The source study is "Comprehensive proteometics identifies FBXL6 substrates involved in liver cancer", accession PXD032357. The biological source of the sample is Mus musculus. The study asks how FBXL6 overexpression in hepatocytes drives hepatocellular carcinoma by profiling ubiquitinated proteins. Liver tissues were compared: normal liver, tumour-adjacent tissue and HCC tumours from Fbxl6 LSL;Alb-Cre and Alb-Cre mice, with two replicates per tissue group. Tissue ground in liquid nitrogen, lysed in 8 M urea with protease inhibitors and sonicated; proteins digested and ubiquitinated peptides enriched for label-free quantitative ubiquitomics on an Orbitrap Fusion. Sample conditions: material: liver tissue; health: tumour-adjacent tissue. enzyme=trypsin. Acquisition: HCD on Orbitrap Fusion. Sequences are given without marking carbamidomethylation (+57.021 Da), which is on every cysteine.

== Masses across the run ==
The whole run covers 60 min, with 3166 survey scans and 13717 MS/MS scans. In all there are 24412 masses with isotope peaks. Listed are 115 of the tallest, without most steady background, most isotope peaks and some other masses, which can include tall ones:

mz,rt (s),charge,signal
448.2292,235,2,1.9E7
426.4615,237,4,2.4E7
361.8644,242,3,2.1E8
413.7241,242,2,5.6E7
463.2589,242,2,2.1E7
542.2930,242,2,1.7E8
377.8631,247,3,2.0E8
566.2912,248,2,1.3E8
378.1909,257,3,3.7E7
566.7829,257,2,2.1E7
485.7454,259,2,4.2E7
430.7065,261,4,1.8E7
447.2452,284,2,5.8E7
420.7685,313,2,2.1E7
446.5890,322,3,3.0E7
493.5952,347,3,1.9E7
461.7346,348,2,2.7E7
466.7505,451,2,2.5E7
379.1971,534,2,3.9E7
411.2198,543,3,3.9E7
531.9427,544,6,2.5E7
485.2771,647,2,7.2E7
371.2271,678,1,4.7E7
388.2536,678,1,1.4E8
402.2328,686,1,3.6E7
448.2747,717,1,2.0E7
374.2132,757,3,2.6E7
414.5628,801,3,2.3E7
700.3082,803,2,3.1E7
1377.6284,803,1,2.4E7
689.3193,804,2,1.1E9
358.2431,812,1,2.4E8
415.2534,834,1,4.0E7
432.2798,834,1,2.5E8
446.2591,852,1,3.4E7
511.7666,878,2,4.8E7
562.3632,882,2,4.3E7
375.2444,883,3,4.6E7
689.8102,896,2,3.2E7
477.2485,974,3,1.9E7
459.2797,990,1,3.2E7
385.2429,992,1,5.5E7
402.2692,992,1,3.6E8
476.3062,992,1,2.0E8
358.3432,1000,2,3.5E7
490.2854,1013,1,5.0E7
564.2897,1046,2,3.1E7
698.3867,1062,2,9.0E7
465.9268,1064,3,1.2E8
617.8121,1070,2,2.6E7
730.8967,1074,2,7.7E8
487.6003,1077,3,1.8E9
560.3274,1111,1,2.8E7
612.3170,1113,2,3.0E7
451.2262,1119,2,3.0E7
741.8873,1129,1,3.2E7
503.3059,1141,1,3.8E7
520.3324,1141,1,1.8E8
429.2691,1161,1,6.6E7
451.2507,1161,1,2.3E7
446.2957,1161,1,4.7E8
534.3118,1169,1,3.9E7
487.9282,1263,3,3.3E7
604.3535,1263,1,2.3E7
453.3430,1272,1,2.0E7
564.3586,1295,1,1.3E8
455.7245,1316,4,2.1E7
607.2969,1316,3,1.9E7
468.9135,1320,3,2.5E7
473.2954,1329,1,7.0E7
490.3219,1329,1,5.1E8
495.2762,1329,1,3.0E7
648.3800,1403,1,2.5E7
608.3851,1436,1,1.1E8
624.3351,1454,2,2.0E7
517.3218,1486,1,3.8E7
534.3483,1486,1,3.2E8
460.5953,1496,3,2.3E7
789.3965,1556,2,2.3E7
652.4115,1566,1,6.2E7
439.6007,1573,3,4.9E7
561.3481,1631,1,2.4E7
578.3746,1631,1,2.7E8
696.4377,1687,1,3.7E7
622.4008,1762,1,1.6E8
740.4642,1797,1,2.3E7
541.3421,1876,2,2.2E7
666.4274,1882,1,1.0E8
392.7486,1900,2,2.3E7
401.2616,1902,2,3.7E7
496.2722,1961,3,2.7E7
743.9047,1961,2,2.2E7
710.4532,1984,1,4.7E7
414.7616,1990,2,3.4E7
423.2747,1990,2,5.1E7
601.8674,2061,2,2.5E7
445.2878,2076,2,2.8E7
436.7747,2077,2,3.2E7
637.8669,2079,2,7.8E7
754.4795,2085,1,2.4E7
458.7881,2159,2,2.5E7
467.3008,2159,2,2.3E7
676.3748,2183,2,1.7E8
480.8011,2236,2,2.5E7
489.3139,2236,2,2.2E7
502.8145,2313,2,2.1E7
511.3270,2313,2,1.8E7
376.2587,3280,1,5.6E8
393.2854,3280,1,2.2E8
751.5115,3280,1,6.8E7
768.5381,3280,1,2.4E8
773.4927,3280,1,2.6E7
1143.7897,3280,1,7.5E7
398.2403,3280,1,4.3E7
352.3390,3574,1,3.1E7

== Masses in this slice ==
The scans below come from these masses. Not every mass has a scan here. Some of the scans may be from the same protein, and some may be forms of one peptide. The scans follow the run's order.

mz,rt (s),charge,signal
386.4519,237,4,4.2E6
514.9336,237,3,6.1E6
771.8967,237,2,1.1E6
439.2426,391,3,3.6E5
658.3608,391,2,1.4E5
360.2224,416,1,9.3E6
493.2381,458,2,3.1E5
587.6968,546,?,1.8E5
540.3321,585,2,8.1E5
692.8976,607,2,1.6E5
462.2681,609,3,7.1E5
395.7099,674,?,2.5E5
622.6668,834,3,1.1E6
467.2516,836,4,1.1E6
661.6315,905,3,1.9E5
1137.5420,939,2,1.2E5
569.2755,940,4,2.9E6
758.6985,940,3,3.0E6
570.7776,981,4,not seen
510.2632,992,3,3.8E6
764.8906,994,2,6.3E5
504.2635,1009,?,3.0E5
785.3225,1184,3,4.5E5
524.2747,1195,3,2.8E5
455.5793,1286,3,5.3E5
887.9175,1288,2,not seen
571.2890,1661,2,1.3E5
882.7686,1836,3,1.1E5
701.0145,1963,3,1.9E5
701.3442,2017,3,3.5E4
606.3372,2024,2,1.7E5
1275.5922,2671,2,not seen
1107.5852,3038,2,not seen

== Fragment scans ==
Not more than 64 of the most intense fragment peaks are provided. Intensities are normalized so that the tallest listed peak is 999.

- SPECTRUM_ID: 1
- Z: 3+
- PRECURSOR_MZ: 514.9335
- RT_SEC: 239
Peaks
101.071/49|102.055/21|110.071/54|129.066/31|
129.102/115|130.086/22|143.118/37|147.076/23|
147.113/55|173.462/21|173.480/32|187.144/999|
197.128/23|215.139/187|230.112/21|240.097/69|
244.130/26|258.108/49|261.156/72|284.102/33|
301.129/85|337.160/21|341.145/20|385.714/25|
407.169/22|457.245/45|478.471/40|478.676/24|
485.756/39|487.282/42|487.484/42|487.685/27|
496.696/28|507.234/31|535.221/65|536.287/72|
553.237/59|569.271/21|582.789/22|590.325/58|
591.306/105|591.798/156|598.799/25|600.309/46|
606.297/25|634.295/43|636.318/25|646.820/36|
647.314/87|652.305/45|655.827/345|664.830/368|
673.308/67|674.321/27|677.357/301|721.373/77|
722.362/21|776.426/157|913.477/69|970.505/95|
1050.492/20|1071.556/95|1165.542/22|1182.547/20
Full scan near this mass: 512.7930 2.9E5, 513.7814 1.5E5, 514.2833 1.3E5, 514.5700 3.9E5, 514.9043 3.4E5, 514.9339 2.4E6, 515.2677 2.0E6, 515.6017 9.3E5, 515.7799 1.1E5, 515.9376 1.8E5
Best hit: TLEQTGHVSSK[GG]NK, probability 0.99
Fragment annotation: 187.144 (a2), 664.830 (y11++), 655.827 (y11-H2O++), 677.357 (y5), 215.139 (b2), 776.426 (y6), 591.798 (y10-NH3++), 129.102 (y1-H2O), 591.306 (y10-H2O++), 1071.556 (y9), 970.505 (y8), 721.373 (y12++), 261.156 (y2), 240.097 (internal EQ-H2O), 913.477 (y7), 590.325 (y4), 147.113 (y1), 110.071 (imm H), 258.108 (internal EQ), 101.071 (imm Q), 600.309 (y10++), 457.245 (y7++), 485.756 (y8++), 244.130 (y2-NH3), 197.128 (b2-H2O), 130.086 (y1-NH3), 102.055 (imm E), 230.112 (internal QT)

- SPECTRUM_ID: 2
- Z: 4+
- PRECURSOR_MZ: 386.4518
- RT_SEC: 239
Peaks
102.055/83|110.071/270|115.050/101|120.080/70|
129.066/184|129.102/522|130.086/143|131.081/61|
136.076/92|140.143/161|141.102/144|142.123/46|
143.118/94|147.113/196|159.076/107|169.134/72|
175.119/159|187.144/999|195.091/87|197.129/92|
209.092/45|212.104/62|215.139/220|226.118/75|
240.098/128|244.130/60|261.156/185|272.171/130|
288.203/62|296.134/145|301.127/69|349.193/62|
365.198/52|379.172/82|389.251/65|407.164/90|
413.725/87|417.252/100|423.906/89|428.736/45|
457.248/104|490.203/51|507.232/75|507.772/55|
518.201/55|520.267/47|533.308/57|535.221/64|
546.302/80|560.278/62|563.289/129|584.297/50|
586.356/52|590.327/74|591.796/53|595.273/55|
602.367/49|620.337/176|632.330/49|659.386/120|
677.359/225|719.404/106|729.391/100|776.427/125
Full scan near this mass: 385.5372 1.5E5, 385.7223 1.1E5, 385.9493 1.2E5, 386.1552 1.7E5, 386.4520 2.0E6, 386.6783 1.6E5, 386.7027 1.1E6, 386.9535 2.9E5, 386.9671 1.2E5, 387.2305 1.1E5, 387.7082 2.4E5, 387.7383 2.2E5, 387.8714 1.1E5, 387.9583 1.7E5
The same neutral mass as scan 1, in a different charge state and at about the same time. Shared peaks include that scan's b2, y1, y2, y4, y5, y6 and y7++.
Best hit: TLEQTGHVSSK[GG]NK, probability 0.99
Fragment annotation: 187.144 (a2), 129.102 (y1-H2O), 110.071 (imm H), 677.359 (y5), 215.139 (b2), 147.113 (y1), 261.156 (y2), 296.134 (internal TGH), 130.086 (y1-NH3), 776.427 (y6), 457.248 (y7++), 197.129 (b2-H2O), 102.055 (imm E), 590.327 (y4), 131.081 (y2++), 244.130 (y2-NH3), 591.796 (y10-NH3++)

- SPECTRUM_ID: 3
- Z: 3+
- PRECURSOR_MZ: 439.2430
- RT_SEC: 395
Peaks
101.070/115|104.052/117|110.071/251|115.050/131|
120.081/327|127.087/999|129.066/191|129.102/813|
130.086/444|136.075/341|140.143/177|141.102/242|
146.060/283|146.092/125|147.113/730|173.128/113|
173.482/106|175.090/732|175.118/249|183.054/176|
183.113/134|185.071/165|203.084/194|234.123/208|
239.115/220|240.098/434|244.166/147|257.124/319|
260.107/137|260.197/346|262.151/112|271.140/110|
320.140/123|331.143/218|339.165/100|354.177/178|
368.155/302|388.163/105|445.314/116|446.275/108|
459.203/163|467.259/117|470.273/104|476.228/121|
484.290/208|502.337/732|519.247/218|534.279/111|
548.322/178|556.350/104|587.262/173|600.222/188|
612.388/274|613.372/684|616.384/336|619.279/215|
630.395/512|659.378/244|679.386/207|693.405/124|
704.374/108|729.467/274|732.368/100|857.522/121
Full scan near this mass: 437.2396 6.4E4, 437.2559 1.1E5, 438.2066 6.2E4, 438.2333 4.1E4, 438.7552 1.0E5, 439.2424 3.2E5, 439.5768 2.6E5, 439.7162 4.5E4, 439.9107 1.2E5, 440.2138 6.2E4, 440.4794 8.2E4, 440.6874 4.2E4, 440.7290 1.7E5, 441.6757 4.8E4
Best hit: AMQQQVQK[GG]LK, probability 0.99
Fragment annotation: 129.102 (y1-H2O), 502.337 (y3), 175.090 (a2), 147.113 (y1), 613.372 (y4-NH3), 630.395 (y4), 130.086 (y1-NH3), 260.197 (y2), 612.388 (y4-H2O), 729.467 (y5), 331.143 (b3), 484.290 (internal QK[GG]L), 203.084 (b2), 587.262 (b5), 459.203 (b4), 857.522 (y6), 104.052 (imm M), 101.070 (imm Q), 388.163 (internal MQQ), 470.273 (internal VQK[GG])

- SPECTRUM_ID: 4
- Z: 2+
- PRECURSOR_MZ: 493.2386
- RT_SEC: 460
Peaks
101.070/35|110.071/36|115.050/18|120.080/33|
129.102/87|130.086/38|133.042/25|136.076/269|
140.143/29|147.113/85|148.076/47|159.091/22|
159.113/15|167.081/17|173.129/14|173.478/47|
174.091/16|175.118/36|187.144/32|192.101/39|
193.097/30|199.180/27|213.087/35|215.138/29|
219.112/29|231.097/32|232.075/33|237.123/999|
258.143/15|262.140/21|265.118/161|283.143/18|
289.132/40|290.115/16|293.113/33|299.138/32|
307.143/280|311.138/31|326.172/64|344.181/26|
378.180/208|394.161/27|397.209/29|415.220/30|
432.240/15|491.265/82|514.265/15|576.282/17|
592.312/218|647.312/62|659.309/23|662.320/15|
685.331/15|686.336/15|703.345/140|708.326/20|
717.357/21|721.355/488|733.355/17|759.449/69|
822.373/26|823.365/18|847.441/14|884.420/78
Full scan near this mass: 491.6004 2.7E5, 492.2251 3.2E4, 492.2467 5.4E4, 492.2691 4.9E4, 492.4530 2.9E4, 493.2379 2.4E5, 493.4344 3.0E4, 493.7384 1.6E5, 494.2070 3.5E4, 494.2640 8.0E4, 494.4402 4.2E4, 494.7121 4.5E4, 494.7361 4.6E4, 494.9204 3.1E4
Best hit: TYETLACK, probability 0.99
Fragment annotation: 237.123 (a2), 721.355 (y6), 307.143 (y2), 136.076 (imm Y), 592.312 (y5), 378.180 (y3), 265.118 (b2), 703.345 (y6-H2O), 129.102 (y1-H2O), 147.113 (y1), 491.265 (y4), 884.420 (y7), 326.172 (internal ETL-H2O), 289.132 (y2-H2O), 130.086 (y1-NH3), 213.087 (internal ET-H2O), 232.075 (internal AC), 293.113 (internal YE), 231.097 (internal ET), 187.144 (internal TL-CO), 415.220 (internal ETLA), 215.138 (internal TL), 394.161 (b3), 344.181 (internal ETL), 133.042 (imm C(cam)), 290.115 (y2-NH3)

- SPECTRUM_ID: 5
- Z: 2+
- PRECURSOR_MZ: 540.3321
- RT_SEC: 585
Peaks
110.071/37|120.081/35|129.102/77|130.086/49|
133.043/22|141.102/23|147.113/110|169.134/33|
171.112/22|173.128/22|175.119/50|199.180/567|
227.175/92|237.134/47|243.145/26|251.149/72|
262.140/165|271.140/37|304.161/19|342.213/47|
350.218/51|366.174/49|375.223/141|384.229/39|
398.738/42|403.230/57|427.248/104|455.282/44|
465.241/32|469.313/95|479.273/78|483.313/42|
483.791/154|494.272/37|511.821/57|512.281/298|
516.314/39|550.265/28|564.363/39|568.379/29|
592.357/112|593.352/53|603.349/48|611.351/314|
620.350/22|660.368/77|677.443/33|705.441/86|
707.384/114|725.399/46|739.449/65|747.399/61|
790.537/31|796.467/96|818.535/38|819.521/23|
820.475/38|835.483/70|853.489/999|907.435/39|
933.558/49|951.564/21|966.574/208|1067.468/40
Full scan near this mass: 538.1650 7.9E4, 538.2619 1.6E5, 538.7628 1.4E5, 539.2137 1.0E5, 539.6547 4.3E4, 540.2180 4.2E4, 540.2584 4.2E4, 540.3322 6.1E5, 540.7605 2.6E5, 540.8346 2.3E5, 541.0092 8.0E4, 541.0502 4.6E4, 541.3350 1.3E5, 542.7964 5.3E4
Best hit: LIK[GG]VHLDK, probability 0.99
Fragment annotation: 853.489 (y6), 199.180 (a2), 611.351 (y5), 512.281 (y4), 966.574 (y7), 262.140 (y2), 483.791 (y7++), 375.223 (y3), 592.357 (internal IK[GG]VH), 147.113 (y1), 427.248 (y6++), 469.313 (b3), 227.175 (b2), 705.441 (b5), 479.273 (internal K[GG]VH), 129.102 (y1-H2O), 251.149 (internal HL), 835.483 (y6-H2O), 350.218 (internal VHL), 933.558 (b7), 130.086 (y1-NH3), 342.213 (internal K[GG]V), 237.134 (internal VH), 494.272 (y4-H2O), 110.071 (imm H), 677.443 (a5), 568.379 (b4)

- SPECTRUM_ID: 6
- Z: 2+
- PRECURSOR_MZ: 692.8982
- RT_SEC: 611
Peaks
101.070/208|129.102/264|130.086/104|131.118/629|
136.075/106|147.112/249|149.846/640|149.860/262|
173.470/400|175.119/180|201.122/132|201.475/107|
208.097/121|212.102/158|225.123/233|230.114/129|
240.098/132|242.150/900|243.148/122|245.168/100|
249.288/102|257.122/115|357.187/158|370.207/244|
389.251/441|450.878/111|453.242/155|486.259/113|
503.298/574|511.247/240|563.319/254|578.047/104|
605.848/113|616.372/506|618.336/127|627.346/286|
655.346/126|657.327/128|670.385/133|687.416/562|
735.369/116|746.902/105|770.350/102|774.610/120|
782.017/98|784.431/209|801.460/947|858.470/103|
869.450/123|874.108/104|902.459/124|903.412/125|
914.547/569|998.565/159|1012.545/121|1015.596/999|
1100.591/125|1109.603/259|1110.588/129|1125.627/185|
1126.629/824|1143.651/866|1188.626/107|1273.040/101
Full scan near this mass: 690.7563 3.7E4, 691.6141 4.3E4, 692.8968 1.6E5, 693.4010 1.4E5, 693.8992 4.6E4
Best hit: LQQTLNALNK[GG]K, probability 0.99
Fragment annotation: 1015.596 (y8), 801.460 (y6), 242.150 (b2), 1143.651 (y9), 1126.629 (y9-NH3), 503.298 (y3), 914.547 (y7), 687.416 (y5), 616.372 (y4), 389.251 (y2), 627.346 (y10-H2O++), 129.102 (y1-H2O), 563.319 (y9-H2O++), 147.112 (y1), 370.207 (b3), 225.123 (b2-NH3), 784.431 (y6-NH3), 101.070 (imm Q), 1125.627 (y9-H2O), 998.565 (y8-NH3), 212.102 (internal QT-H2O), 357.187 (internal NK[GG]), 453.242 (b4-H2O), 670.385 (y5-NH3), 230.114 (internal QT), 257.122 (internal QQ), 486.259 (y3-NH3), 130.086 (y1-NH3)

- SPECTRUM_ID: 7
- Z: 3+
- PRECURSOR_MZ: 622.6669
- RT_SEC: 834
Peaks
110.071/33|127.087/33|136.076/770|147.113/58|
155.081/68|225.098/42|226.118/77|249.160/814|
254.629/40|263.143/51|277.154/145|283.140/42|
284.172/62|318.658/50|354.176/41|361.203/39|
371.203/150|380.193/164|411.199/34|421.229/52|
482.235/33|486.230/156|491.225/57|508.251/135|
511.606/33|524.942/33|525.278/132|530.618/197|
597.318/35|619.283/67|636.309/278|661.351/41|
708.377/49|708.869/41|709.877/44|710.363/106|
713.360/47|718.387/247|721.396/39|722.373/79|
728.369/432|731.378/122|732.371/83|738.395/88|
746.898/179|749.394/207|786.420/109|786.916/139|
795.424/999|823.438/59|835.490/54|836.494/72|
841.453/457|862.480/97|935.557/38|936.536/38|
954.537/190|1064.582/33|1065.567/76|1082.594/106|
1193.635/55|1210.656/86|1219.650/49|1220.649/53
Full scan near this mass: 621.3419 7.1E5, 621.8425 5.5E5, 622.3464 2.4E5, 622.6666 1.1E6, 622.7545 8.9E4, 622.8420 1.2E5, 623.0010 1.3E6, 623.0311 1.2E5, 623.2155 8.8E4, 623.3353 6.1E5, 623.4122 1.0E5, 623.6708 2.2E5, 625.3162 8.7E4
Best hit: YLPGPQQQIIK[GG]DSHK, probability 0.99
Fragment annotation: 795.424 (y13++), 249.160 (a2), 136.076 (imm Y), 841.453 (y6), 728.369 (y5), 636.309 (internal PGPQQQ), 718.387 (y11++), 530.618 (y13+++), 954.537 (y7), 746.898 (y12++), 380.193 (internal PGPQ), 486.230 (y4), 371.203 (y3), 277.154 (b2), 786.916 (y13-NH3++), 508.251 (internal PGPQQ), 786.420 (y13-H2O++), 710.363 (y5-H2O), 1082.594 (y8), 1210.656 (y9), 226.118 (internal PQ), 1065.567 (y8-NH3), 155.081 (internal PG), 284.172 (y2), 823.438 (y6-H2O), 147.113 (y1), 1193.635 (y9-NH3), 421.229 (y6++), 709.877 (y11-NH3++), 283.140 (internal GPQ), 225.098 (internal SH), 661.351 (y10-NH3++), 354.176 (y3-NH3), 597.318 (y9-NH3++), 411.199 (internal GPQQ), 482.235 (internal PQQQ), 127.087 (internal PG-CO), 110.071 (imm H), 1064.582 (y8-H2O)

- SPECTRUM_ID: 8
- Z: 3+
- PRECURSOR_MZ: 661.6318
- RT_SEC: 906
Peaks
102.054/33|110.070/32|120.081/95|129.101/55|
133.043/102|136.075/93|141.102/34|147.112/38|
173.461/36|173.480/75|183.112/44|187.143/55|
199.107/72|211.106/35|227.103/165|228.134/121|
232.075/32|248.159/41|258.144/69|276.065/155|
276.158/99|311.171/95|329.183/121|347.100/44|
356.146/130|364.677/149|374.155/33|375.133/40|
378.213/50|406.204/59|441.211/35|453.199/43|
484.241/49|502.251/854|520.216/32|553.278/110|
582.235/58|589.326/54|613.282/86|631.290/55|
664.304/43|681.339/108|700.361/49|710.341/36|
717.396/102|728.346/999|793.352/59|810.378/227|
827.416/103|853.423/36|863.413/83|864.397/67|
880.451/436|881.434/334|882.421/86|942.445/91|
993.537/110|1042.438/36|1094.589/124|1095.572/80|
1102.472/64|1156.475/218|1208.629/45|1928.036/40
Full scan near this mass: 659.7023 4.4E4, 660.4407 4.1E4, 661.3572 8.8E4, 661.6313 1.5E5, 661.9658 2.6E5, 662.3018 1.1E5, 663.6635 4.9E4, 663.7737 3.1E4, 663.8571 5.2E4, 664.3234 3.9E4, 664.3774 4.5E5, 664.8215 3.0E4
Best hit: K[GG]YFQEACDVPEPEEK, probability 0.99
Fragment annotation: 728.346 (y6), 502.251 (y4), 810.378 (b5), 1156.475 (b8), 227.103 (internal PE), 276.065 (internal CD), 364.677 (y6++), 356.146 (internal EPE), 553.278 (b3), 681.339 (b4), 827.416 (y7), 133.043 (imm C(cam)), 276.158 (y2), 120.081 (imm F), 136.075 (imm Y), 942.445 (y8), 613.282 (y5-H2O), 863.413 (b6-H2O), 199.107 (internal PE-CO), 258.144 (y2-H2O), 864.397 (b6-NH3), 1102.472 (y9), 406.204 (b2), 793.352 (b5-NH3), 631.290 (y5), 129.101 (y1-H2O), 378.213 (a2), 484.241 (y4-H2O), 347.100 (internal ACD), 664.304 (b4-NH3), 453.199 (internal PEPE), 375.133 (internal CDV), 147.112 (y1), 710.341 (y6-H2O), 441.211 (b6++), 102.054 (imm E), 232.075 (internal AC)

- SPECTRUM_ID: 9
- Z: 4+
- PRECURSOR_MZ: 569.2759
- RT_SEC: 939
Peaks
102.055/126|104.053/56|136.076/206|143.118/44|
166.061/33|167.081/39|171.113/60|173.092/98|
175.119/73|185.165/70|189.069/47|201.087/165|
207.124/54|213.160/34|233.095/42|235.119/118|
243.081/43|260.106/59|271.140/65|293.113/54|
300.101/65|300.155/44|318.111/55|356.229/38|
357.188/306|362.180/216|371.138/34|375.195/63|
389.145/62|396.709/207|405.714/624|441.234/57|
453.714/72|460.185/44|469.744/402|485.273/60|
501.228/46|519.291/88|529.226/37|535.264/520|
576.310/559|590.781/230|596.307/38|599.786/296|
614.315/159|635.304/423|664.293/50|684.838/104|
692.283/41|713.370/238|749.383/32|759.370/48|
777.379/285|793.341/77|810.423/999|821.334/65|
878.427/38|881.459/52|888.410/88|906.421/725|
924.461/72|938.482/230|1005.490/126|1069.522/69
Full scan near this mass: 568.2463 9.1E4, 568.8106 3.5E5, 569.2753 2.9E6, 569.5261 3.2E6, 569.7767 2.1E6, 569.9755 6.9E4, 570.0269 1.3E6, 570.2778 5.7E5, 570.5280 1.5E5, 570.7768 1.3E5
Best hit: IK[GG]EEYEVAEMGAPHGSASVR, probability 0.99
Fragment annotation: 810.423 (y8), 906.421 (b6), 405.714 (y8++), 576.310 (y6), 535.264 (y11++), 635.304 (y13++), 469.744 (y10++), 357.188 (y7++), 599.786 (y12++), 777.379 (b5), 713.370 (y7), 590.781 (y12-H2O++), 938.482 (y10), 396.709 (y8-H2O++), 136.076 (imm Y), 201.087 (internal AE), 614.315 (b4), 1005.490 (b7), 102.055 (imm E), 235.119 (internal PH), 684.838 (y14++), 173.092 (internal AE-CO), 519.291 (y5), 888.410 (b6-H2O), 175.119 (y1), 453.714 (b6++), 1069.522 (y11), 300.101 (internal EMG-H2O), 485.273 (b3), 171.113 (internal VA), 260.106 (internal MGA), 441.234 (y9++), 104.053 (imm M), 318.111 (internal EMG), 293.113 (internal EY), 207.124 (internal PH-CO), 881.459 (y9), 664.293 (internal K[GG]EEY), 759.370 (b5-H2O), 189.069 (internal MG), 501.228 (internal K[GG]EE), 300.155 (internal EVA), 143.118 (internal VA-CO), 596.307 (b4-H2O), 356.229 (b2), 878.427 (a6), 749.383 (a5)

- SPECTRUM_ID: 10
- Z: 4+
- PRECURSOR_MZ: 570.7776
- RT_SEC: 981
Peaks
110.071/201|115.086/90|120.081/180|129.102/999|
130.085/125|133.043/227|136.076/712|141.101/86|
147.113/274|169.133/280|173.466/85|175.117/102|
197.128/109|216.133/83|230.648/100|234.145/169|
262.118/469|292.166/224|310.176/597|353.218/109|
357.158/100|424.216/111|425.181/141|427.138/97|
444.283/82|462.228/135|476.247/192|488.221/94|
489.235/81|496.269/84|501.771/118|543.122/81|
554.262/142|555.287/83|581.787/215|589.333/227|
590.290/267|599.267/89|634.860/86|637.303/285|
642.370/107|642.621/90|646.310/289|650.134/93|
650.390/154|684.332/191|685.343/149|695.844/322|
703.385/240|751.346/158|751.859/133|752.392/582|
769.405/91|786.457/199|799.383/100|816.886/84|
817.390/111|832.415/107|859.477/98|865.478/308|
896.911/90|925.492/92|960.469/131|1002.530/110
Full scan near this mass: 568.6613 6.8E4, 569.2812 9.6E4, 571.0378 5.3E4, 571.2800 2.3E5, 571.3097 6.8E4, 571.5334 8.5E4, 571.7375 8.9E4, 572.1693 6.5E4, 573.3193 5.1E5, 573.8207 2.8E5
Best hit: YKPVCNQVECHLYLNQSK, probability 0.99
Fragment annotation: 129.102 (y1-H2O), 136.076 (imm Y), 752.392 (y6), 695.844 (y11++), 865.478 (y7), 646.310 (y10++), 637.303 (y10-H2O++), 147.113 (y1), 133.043 (imm C(cam)), 589.333 (y5), 292.166 (b2), 581.787 (y9++), 110.071 (imm H), 476.247 (y4), 234.145 (y2), 130.085 (y1-NH3), 501.771 (y8++), 817.390 (y13++ isotope), 1002.530 (y8), 357.158 (internal PVC), 427.138 (internal ECH), 896.911 (y14++), 816.886 (y13++), 216.133 (y2-H2O)

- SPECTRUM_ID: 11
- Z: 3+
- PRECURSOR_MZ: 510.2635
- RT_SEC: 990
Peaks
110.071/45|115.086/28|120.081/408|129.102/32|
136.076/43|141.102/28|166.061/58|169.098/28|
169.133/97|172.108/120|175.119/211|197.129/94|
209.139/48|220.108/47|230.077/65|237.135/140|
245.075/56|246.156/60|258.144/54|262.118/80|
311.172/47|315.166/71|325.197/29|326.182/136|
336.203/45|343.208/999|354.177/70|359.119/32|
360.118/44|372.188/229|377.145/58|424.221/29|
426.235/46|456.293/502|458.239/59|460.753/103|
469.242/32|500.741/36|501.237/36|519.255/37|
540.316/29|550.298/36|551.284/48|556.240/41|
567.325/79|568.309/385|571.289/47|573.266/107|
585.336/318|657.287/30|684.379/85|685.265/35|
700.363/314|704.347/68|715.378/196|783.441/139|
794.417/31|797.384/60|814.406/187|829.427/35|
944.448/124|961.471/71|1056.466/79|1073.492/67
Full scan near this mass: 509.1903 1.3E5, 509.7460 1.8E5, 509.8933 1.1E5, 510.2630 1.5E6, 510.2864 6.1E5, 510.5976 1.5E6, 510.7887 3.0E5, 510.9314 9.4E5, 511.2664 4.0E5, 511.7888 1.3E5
Best hit: K[GG]EPVFNDELPAR, probability 0.99
Fragment annotation: 343.208 (y3), 456.293 (y4), 120.081 (imm F), 568.309 (b4), 585.336 (y5), 700.363 (y6), 372.188 (b2), 175.119 (y1), 715.378 (b5), 814.406 (y7), 326.182 (y3-NH3), 944.448 (b7), 172.108 (y3++), 573.266 (internal PVFND), 169.133 (internal PV-CO), 197.129 (internal PV), 262.118 (internal FN), 567.325 (y5-H2O), 1056.466 (b8-NH3), 961.471 (y8), 354.177 (b2-H2O), 1073.492 (b8), 230.077 (internal ND), 246.156 (y2), 797.384 (y7-NH3), 458.239 (internal PVFN), 377.145 (internal FND), 245.075 (internal DE), 551.284 (b4-NH3), 550.298 (b4-H2O), 829.427 (b6), 359.119 (internal NDE), 469.242 (b3), 540.316 (a4), 325.197 (y3-H2O), 169.098 (internal PA), 141.102 (internal PA-CO)
Likely interfering peptide: VHVIFNYK [z=2] - 237.135 (b2), 336.203 (b3), 424.221 (y3), 571.289 (y4), 783.441 (y6)

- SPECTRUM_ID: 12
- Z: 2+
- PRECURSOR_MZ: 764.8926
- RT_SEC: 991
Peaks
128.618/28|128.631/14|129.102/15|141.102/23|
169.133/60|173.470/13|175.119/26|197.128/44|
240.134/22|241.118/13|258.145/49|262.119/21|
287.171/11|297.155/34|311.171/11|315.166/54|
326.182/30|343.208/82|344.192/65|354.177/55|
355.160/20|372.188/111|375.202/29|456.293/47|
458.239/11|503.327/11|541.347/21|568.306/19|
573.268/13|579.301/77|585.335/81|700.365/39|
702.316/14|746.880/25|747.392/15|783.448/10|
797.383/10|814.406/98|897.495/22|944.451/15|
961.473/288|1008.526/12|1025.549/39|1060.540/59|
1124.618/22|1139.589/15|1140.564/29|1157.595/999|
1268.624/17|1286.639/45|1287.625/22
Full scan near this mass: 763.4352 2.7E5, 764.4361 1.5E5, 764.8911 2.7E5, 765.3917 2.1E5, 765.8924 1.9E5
The same neutral mass as scan 11, at another charge and at about the same time. Recurring here: that scan's b7, y1, y3, y4, y5, y6, y7 and y8.
Best hit: K[GG]EPVFNDELPAR, probability 0.99
Fragment annotation: 1157.595 (y10), 961.473 (y8), 372.188 (b2), 814.406 (y7), 343.208 (y3), 585.335 (y5), 579.301 (y10++), 344.192 (a2), 169.133 (internal PV-CO), 1060.540 (y9), 354.177 (b2-H2O), 456.293 (y4), 1286.639 (y11), 197.128 (internal PV), 700.365 (y6), 326.182 (y3-NH3), 1140.564 (y10-NH3), 175.119 (y1), 262.119 (internal FN), 355.160 (b2-NH3), 568.306 (b4), 1268.624 (y11-H2O), 944.451 (b7), 1139.589 (y10-H2O), 573.268 (internal PVFND), 458.239 (internal PVFN), 797.383 (y7-NH3)

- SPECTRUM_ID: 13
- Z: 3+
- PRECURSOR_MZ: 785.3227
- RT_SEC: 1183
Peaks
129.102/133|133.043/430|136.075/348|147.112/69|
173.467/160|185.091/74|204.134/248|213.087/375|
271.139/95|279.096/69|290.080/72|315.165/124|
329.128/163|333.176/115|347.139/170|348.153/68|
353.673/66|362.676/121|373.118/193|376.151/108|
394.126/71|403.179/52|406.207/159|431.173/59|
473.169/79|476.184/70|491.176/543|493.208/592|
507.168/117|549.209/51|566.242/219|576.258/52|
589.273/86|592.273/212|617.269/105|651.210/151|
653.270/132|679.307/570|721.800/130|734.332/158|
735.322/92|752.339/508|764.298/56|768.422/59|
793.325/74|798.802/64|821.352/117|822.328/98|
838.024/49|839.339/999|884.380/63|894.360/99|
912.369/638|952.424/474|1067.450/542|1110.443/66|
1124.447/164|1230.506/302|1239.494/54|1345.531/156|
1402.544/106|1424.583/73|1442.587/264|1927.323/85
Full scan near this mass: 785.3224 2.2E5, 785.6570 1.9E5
Best hit: YK[GG]CSVCPDYDLCSVCEGK, probability 0.99
Fragment annotation: 839.339 (y7), 912.369 (b6), 493.208 (y4), 679.307 (y6), 491.176 (internal PDYD), 1067.450 (y9), 752.339 (b5), 952.424 (y8), 133.043 (imm C(cam)), 213.087 (internal PD), 136.075 (imm Y), 1230.506 (y10), 1442.587 (y12), 204.134 (y2), 566.242 (b3), 592.273 (y5), 373.118 (internal CPD), 347.139 (internal CSV), 1124.447 (b8), 329.128 (internal CSV-H2O), 406.207 (b2), 734.332 (b5-H2O), 1345.531 (y11), 129.102 (y1-H2O), 653.270 (b4), 721.800 (y12++), 315.165 (y3-H2O), 507.168 (internal CSVC), 333.176 (y3), 376.151 (internal PDY), 1402.544 (b10), 894.360 (b6-H2O), 589.273 (internal K[GG]CSV), 185.091 (internal PD-CO), 1424.583 (y12-H2O), 290.080 (internal CE), 394.126 (internal DYD), 476.184 (y4-NH3), 147.112 (y1), 279.096 (internal DY), 884.380 (a6), 549.209 (b3-NH3)

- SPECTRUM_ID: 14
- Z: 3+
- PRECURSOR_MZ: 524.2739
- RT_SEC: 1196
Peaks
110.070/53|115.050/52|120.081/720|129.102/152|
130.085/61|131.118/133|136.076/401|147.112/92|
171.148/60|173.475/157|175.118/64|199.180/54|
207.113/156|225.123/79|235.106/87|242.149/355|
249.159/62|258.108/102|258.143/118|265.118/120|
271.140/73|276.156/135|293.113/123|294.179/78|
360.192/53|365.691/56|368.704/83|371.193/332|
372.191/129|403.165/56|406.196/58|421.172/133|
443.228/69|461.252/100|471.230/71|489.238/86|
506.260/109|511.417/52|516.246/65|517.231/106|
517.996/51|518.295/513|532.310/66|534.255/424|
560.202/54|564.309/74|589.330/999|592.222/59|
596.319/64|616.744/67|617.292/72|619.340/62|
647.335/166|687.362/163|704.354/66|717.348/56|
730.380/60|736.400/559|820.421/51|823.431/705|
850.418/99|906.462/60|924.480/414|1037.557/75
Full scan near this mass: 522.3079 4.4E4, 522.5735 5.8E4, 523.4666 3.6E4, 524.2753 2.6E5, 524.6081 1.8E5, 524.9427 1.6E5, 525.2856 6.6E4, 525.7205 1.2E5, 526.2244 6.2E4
Best hit: LQEYITSFAK[GG]EK, probability 0.99
Fragment annotation: 589.330 (y4), 120.081 (imm F), 823.431 (y6), 736.400 (y5), 518.295 (y3), 534.255 (b4), 924.480 (y7), 136.076 (imm Y), 242.149 (b2), 371.193 (b3), 647.335 (b5), 207.113 (internal SF-CO), 129.102 (y1-H2O), 276.156 (y2), 421.172 (internal QEY), 293.113 (internal EY), 265.118 (internal EY-CO), 258.143 (y2-H2O), 506.260 (a4), 517.231 (b4-NH3), 258.108 (internal QE), 461.252 (internal FAK[GG]), 147.112 (y1), 235.106 (internal SF), 368.704 (y5++), 225.123 (b2-NH3), 1037.557 (y8), 443.228 (internal AK[GG]E), 516.246 (b4-H2O), 130.085 (y1-NH3), 730.380 (b6-H2O), 906.462 (y7-H2O), 406.196 (internal EYI), 360.192 (y5-NH3++)

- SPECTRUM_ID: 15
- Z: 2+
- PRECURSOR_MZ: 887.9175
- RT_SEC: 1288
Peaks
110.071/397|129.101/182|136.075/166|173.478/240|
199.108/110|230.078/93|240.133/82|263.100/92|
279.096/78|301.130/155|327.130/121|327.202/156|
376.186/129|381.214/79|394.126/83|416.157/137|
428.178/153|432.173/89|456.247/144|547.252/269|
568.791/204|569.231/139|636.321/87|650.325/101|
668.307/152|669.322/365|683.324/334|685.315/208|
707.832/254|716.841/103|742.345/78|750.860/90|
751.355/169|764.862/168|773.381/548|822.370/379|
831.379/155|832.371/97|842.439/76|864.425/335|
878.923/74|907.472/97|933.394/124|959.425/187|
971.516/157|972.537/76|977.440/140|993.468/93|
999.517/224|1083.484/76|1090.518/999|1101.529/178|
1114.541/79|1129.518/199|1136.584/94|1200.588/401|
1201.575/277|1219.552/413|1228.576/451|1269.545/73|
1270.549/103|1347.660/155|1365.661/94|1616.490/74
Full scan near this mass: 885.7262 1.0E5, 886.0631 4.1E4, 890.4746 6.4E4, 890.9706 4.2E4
Best hit: GGDPTKEPEPVVHYDI, carrying a sodium ion in place of a proton (+21.982 Da) at an undetermined site, probability 0.90
Fragment annotation: 1090.518 (y9), 773.381 (y13++), 1228.576 (b12), 1219.552 (y10), 1200.588 (a12), 110.071 (imm H), 822.370 (b15++), 683.324 (b13++), 547.252 (y4), 685.315 (b7), 1129.518 (b11), 764.862 (b14++), 136.075 (imm Y), 327.202 (internal PTK), 1347.660 (y11), 301.130 (internal HY), 428.178 (b5), 456.247 (internal PTKE), 416.157 (internal HYD), 933.394 (b9), 327.130 (b4), 199.108 (internal PT), 993.468 (y8), 230.078 (b3), 279.096 (internal YD), 842.439 (y7)

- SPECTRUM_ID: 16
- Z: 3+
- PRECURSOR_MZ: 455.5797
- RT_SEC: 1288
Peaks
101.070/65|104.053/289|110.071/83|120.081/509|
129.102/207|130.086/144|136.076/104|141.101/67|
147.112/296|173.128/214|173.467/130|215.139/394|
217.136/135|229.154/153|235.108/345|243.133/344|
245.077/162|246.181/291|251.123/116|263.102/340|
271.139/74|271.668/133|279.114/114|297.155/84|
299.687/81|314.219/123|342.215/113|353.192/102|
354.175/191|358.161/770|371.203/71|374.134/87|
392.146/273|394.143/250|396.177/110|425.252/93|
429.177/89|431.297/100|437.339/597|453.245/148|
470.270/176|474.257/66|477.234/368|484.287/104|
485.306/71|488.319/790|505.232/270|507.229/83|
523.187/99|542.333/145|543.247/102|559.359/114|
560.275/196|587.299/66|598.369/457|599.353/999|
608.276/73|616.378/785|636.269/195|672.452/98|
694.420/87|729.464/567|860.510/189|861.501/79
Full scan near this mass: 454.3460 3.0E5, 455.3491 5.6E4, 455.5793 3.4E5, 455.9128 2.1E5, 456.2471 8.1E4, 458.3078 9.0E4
Best hit: LEDFMIQK[GG]VK, probability 0.99
Fragment annotation: 599.353 (y4-NH3), 488.319 (y3), 616.378 (y4), 358.161 (b3), 729.464 (y5), 120.081 (imm F), 598.369 (y4-H2O), 215.139 (a2), 477.234 (a4), 235.108 (internal DF-CO), 243.133 (b2), 263.102 (internal DF), 147.112 (y1), 246.181 (y2), 104.053 (imm M), 392.146 (internal EDF), 505.232 (b4), 394.143 (internal DFM), 129.102 (y1-H2O), 560.275 (b8++), 636.269 (b5), 860.510 (y6), 470.270 (internal QK[GG]V), 245.077 (internal ED), 229.154 (y2-NH3), 130.086 (y1-NH3), 314.219 (internal K[GG]V-CO), 251.123 (internal FM-CO), 279.114 (internal FM), 342.215 (internal K[GG]V), 484.287 (internal IQK[GG]), 523.187 (internal EDFM), 374.134 (internal EDF-H2O), 507.229 (internal DFMI), 608.276 (a5), 371.203 (internal QK[GG]), 101.070 (imm Q)

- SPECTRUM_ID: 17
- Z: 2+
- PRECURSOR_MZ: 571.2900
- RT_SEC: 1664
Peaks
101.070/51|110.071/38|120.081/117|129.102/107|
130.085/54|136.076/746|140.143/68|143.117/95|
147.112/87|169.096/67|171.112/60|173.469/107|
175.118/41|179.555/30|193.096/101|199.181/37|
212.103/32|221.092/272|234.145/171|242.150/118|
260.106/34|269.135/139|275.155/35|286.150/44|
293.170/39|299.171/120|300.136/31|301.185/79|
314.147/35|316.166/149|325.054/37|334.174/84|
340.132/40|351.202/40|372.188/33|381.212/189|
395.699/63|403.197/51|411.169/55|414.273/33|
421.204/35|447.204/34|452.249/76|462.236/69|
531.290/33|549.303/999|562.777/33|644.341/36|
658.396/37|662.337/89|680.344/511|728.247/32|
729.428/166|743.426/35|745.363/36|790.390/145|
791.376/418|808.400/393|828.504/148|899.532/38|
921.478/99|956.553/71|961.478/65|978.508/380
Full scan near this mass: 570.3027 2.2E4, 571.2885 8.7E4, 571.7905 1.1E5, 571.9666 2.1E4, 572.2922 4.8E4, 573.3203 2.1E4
Best hit: YGIQMPAFSK, probability 0.99
Fragment annotation: 549.303 (y5), 136.076 (imm Y), 680.344 (y6), 791.376 (y7-NH3), 808.400 (y7), 978.508 (y9), 221.092 (b2), 381.212 (y3), 234.145 (y2), 316.166 (b3-H2O), 790.390 (y7-H2O), 299.171 (internal GIQ), 242.150 (internal IQ), 120.081 (imm F), 129.102 (y1-H2O), 193.096 (a2), 921.478 (y8), 143.117 (internal GI-CO), 662.337 (y6-H2O), 147.112 (y1), 334.174 (b3), 452.249 (y4), 462.236 (b4), 169.096 (internal PA), 961.478 (y9-NH3), 395.699 (y7-H2O++), 171.112 (internal GI), 130.085 (y1-NH3), 403.197 (internal PAFS), 101.070 (imm Q), 275.155 (y5++), 447.204 (internal MPAF), 260.106 (internal QM), 531.290 (y5-H2O), 562.777 (parent-NH3++), 300.136 (internal MPA)

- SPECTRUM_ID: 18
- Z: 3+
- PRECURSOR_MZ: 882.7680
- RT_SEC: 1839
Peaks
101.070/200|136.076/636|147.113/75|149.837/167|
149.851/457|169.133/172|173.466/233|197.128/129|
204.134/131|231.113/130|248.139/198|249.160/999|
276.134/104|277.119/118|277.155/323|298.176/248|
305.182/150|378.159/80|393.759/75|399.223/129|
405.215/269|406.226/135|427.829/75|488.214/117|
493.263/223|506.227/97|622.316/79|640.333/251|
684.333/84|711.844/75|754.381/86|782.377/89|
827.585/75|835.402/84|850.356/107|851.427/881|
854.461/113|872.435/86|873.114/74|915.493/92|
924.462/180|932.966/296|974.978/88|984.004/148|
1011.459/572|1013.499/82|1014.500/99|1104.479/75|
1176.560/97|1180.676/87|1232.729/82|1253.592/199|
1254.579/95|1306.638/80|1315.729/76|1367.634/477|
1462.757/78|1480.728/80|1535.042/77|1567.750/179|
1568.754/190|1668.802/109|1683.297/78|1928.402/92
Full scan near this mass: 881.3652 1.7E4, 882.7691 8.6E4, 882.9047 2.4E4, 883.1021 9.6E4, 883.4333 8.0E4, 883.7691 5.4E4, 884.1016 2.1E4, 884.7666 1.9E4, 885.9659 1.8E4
Best hit: YIQFETPVTSINK[GG]CPNFSTTGK, probability 0.99
Fragment annotation: 249.160 (a2), 851.427 (y8), 136.076 (imm Y), 1011.459 (y9), 1367.634 (y11), 277.155 (b2), 932.966 (y16++), 405.215 (b3), 640.333 (y6), 298.176 (internal TPV), 493.263 (y5), 101.070 (imm Q), 1253.592 (y10), 248.139 (internal QF-CO), 1568.754 (y13 isotope), 924.462 (y16-NH3++), 1567.750 (y13), 169.133 (internal PV-CO), 305.182 (y3), 406.226 (y4), 204.134 (y2), 197.128 (internal PV), 399.223 (internal TPVT), 277.119 (internal FE), 1668.802 (y14), 276.134 (internal QF), 1176.560 (y20-H2O++), 506.227 (y9++), 782.377 (b6), 974.978 (y17-NH3++), 754.381 (y7), 684.333 (y11++), 1480.728 (y12), 622.316 (y6-H2O), 147.113 (y1)

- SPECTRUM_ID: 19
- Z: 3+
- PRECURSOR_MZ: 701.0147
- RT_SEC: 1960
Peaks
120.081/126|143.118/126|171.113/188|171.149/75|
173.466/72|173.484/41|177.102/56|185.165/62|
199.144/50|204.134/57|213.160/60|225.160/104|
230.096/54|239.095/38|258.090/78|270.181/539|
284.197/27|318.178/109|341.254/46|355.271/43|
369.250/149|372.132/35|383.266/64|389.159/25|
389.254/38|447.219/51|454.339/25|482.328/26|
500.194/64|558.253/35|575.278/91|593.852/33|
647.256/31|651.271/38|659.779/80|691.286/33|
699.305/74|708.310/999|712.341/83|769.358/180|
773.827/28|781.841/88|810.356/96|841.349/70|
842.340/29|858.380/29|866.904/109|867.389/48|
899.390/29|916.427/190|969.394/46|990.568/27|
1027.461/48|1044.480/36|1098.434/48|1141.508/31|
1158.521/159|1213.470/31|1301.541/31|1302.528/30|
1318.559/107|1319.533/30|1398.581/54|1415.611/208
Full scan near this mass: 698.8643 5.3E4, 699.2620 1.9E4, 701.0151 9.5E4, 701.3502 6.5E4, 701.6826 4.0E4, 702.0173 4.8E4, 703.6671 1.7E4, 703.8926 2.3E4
Best hit: GLVVLGFPCNQFGHQENGK, probability 0.99
Fragment annotation: 708.310 (y12++), 270.181 (b3), 1415.611 (y12), 916.427 (y8), 171.113 (b2), 769.358 (y7), 1158.521 (y10), 369.250 (b4), 143.118 (a2), 120.081 (imm F), 318.178 (y3), 866.904 (y15++), 1318.559 (y11), 810.356 (y14++), 575.278 (y5), 781.841 (y13++), 712.341 (y6), 659.779 (y11++), 258.090 (internal PC), 171.149 (internal VV-CO), 699.305 (y12-H2O++), 500.194 (internal PCNQ), 185.165 (internal LV-CO), 213.160 (internal LV), 204.134 (y2), 230.096 (internal PC-CO), 1398.581 (y12-NH3), 447.219 (y4), 199.144 (internal VV), 1027.461 (y9-NH3), 341.254 (a4), 651.271 (y11-NH3++), 1044.480 (y9), 558.253 (y5-NH3), 372.132 (internal PCN), 1141.508 (y10-NH3), 647.256 (internal PCNQF), 1301.541 (y11-NH3), 858.380 (y15-NH3++), 482.328 (b5), 454.339 (a5)

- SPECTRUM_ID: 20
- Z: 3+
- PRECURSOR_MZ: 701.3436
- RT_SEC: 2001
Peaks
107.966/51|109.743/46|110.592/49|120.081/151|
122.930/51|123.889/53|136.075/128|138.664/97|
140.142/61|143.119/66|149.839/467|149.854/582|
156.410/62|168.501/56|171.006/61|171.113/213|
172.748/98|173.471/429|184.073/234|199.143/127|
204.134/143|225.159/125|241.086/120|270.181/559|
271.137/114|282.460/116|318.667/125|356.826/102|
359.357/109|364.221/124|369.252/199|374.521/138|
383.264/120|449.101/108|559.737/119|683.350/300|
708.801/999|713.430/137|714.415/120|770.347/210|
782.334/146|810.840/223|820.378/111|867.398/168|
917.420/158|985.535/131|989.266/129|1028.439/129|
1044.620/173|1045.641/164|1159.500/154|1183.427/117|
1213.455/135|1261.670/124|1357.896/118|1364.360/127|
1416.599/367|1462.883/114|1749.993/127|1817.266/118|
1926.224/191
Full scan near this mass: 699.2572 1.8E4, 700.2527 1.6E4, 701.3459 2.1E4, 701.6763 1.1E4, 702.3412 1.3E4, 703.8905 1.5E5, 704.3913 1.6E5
Relative to scan 19, the neutral mass is about 0.99 Da heavier. The peaks in common include that scan's b2, b3, b4 and y2. Moved by the same mass, divided by the ion's charge: that scan's y7 to 770.347, y8 to 917.420, y10 to 1159.500, y12 to 1416.599, y12++ to 708.801.
Best hit: GLVVLGFPCNQFGHQEN[Deamidated]GK, probability 0.90; alternatively GLVVLGFPCNQFGHQ[Deamidated]ENGK, probability 0.05
Fragment annotation, assuming the first: 708.801 (y12++), 270.181 (b3), 1416.599 (y12), 810.840 (y14++), 171.113 (b2), 770.347 (y7), 369.252 (b4), 867.398 (y15++), 917.420 (y8), 1159.500 (y10), 120.081 (imm F), 782.334 (y13++), 204.134 (y2), 1028.439 (y9-NH3), 143.119 (a2)

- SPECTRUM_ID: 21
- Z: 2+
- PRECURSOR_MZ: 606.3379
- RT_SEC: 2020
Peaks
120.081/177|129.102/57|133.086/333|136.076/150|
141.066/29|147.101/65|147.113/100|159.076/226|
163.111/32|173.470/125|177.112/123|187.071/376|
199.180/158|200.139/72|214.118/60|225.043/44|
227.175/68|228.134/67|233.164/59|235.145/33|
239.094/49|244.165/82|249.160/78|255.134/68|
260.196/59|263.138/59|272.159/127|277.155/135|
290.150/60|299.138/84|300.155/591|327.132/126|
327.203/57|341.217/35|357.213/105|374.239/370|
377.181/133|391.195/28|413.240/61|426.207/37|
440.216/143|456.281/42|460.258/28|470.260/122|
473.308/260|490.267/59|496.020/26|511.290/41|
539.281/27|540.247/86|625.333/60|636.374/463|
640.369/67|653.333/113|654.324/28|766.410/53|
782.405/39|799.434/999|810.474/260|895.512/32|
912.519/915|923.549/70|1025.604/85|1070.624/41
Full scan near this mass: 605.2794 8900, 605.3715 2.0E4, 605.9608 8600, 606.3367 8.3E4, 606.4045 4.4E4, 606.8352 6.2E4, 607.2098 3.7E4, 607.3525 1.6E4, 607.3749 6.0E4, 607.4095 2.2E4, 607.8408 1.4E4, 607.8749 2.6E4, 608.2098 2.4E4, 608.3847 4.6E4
Best hit: DAILYYVNLK, probability 0.99
Fragment annotation: 799.434 (y6), 912.519 (y7), 300.155 (b3), 636.374 (y5), 187.071 (b2), 374.239 (y3), 473.308 (y4), 159.076 (a2), 199.180 (internal IL-CO), 136.076 (imm Y), 440.216 (internal LYY), 277.155 (internal LY), 377.181 (internal YVN), 272.159 (a3), 327.132 (internal YY), 357.213 (y3-NH3), 147.113 (y1), 540.247 (internal YYVN), 1025.604 (y8), 299.138 (internal YY-CO), 249.160 (internal LY-CO), 200.139 (internal NL-CO), 227.175 (internal IL), 228.134 (internal NL), 413.240 (b4), 214.118 (internal VN), 263.138 (internal YV), 260.196 (y2), 490.267 (internal YVNL), 327.203 (internal VNL), 129.102 (y1-H2O), 456.281 (y4-NH3), 782.405 (y6-NH3), 235.145 (internal YV-CO)

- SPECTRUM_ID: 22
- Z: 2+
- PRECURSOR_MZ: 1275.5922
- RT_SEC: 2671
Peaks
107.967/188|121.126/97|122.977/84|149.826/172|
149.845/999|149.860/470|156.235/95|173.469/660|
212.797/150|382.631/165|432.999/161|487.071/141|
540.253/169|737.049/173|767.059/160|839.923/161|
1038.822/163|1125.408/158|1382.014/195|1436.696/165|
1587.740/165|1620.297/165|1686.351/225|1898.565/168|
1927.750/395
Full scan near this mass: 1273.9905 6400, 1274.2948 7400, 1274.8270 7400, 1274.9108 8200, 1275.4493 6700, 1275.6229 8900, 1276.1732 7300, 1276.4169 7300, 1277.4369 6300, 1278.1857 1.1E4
Best hit: no reliable match

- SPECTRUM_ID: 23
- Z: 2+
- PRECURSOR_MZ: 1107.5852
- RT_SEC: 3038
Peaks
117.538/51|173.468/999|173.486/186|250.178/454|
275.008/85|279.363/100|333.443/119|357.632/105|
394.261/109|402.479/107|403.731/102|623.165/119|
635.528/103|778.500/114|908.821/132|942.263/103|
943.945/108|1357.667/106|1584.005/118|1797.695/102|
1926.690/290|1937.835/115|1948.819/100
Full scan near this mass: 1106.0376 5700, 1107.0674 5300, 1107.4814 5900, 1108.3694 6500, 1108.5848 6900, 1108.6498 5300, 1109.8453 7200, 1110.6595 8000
Best hit: unidentified

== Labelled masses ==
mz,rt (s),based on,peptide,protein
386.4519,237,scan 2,TLEQTGHVSSK[GG]NK,Iqgap2
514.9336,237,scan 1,TLEQTGHVSSK[GG]NK,Iqgap2
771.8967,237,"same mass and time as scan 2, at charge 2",TLEQTGHVSSK[GG]NK,Iqgap2
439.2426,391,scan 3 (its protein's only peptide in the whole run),AMQQQVQK[GG]LK,Hspbp1 (rests on one peptide)
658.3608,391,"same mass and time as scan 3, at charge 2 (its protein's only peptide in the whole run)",AMQQQVQK[GG]LK,Hspbp1 (rests on one peptide)
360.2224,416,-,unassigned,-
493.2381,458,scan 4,TYETLACK,A1bg
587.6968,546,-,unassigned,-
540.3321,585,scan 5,LIK[GG]VHLDK,Rps7
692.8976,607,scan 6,LQQTLNALNK[GG]K,Iqgap2
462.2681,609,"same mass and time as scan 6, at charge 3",LQQTLNALNK[GG]K,Iqgap2
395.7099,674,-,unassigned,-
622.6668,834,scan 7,YLPGPQQQIIK[GG]DSHK,Cyp2a12
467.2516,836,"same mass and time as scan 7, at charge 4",YLPGPQQQIIK[GG]DSHK,Cyp2a12
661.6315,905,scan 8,K[GG]YFQEACDVPEPEEK,Iqgap2
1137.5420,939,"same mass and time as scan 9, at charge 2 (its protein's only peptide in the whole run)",IK[GG]EEYEVAEMGAPHGSASVR,Ifitm3 (rests on one peptide)
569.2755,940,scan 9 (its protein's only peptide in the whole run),IK[GG]EEYEVAEMGAPHGSASVR,Ifitm3 (rests on one peptide)
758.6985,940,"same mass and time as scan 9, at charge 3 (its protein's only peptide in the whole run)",IK[GG]EEYEVAEMGAPHGSASVR,Ifitm3 (rests on one peptide)
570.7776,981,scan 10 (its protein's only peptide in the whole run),YKPVCNQVECHLYLNQSK,Akr1c18 (rests on one peptide)
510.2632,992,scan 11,K[GG]EPVFNDELPAR,Fmo3
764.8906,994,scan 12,K[GG]EPVFNDELPAR,Fmo3
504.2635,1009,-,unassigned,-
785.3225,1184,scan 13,YK[GG]CSVCPDYDLCSVCEGK,Sqstm1
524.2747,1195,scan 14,LQEYITSFAK[GG]EK,Fmo3
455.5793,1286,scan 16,LEDFMIQK[GG]VK,Cyp2a12
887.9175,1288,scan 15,"GGDPTKEPEPVVHYDI, carrying a sodium ion in place of a proton (+21.982 Da) at an undetermined site",Ndufb8
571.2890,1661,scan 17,YGIQMPAFSK,Iqgap2 (or a close relative)
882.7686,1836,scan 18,YIQFETPVTSINK[GG]CPNFSTTGK,Fmo3
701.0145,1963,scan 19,GLVVLGFPCNQFGHQENGK,Gpx1
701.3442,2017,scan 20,GLVVLGFPCNQFGHQEN[Deamidated]GK (site uncertain),Gpx1
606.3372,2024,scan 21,DAILYYVNLK,A1bg
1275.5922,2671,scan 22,unassigned,-
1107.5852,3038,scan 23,unassigned,-

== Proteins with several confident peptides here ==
- Scans 1, 2, 6, 8 and 17: 4 peptides of Ras GTPase-activating-like protein IQGAP2 (Iqgap2, Q3UQ44). These scans cover residues 189-198, 1177-1191, 1380-1392 and 1421-1431 of its 1575 residues. 1 of the peptides could also come from a close relative.
- Scans 4 and 21: 2 peptides of Alpha-1B-glycoprotein (A1bg, Q19LI2). These scans cover residues 239-246 and 273-282 of its 512 residues.
- Scans 7 and 16: 2 peptides of Cytochrome P450 2A12 (Cyp2a12, P56593). These scans cover residues 228-252 of its 492 residues.
- Scans 11, 12, 14 and 18: 3 peptides of Flavin-containing monooxygenase 3 (Fmo3, P97501). These scans cover residues 87-98, 103-124 and 280-291 of its 534 residues.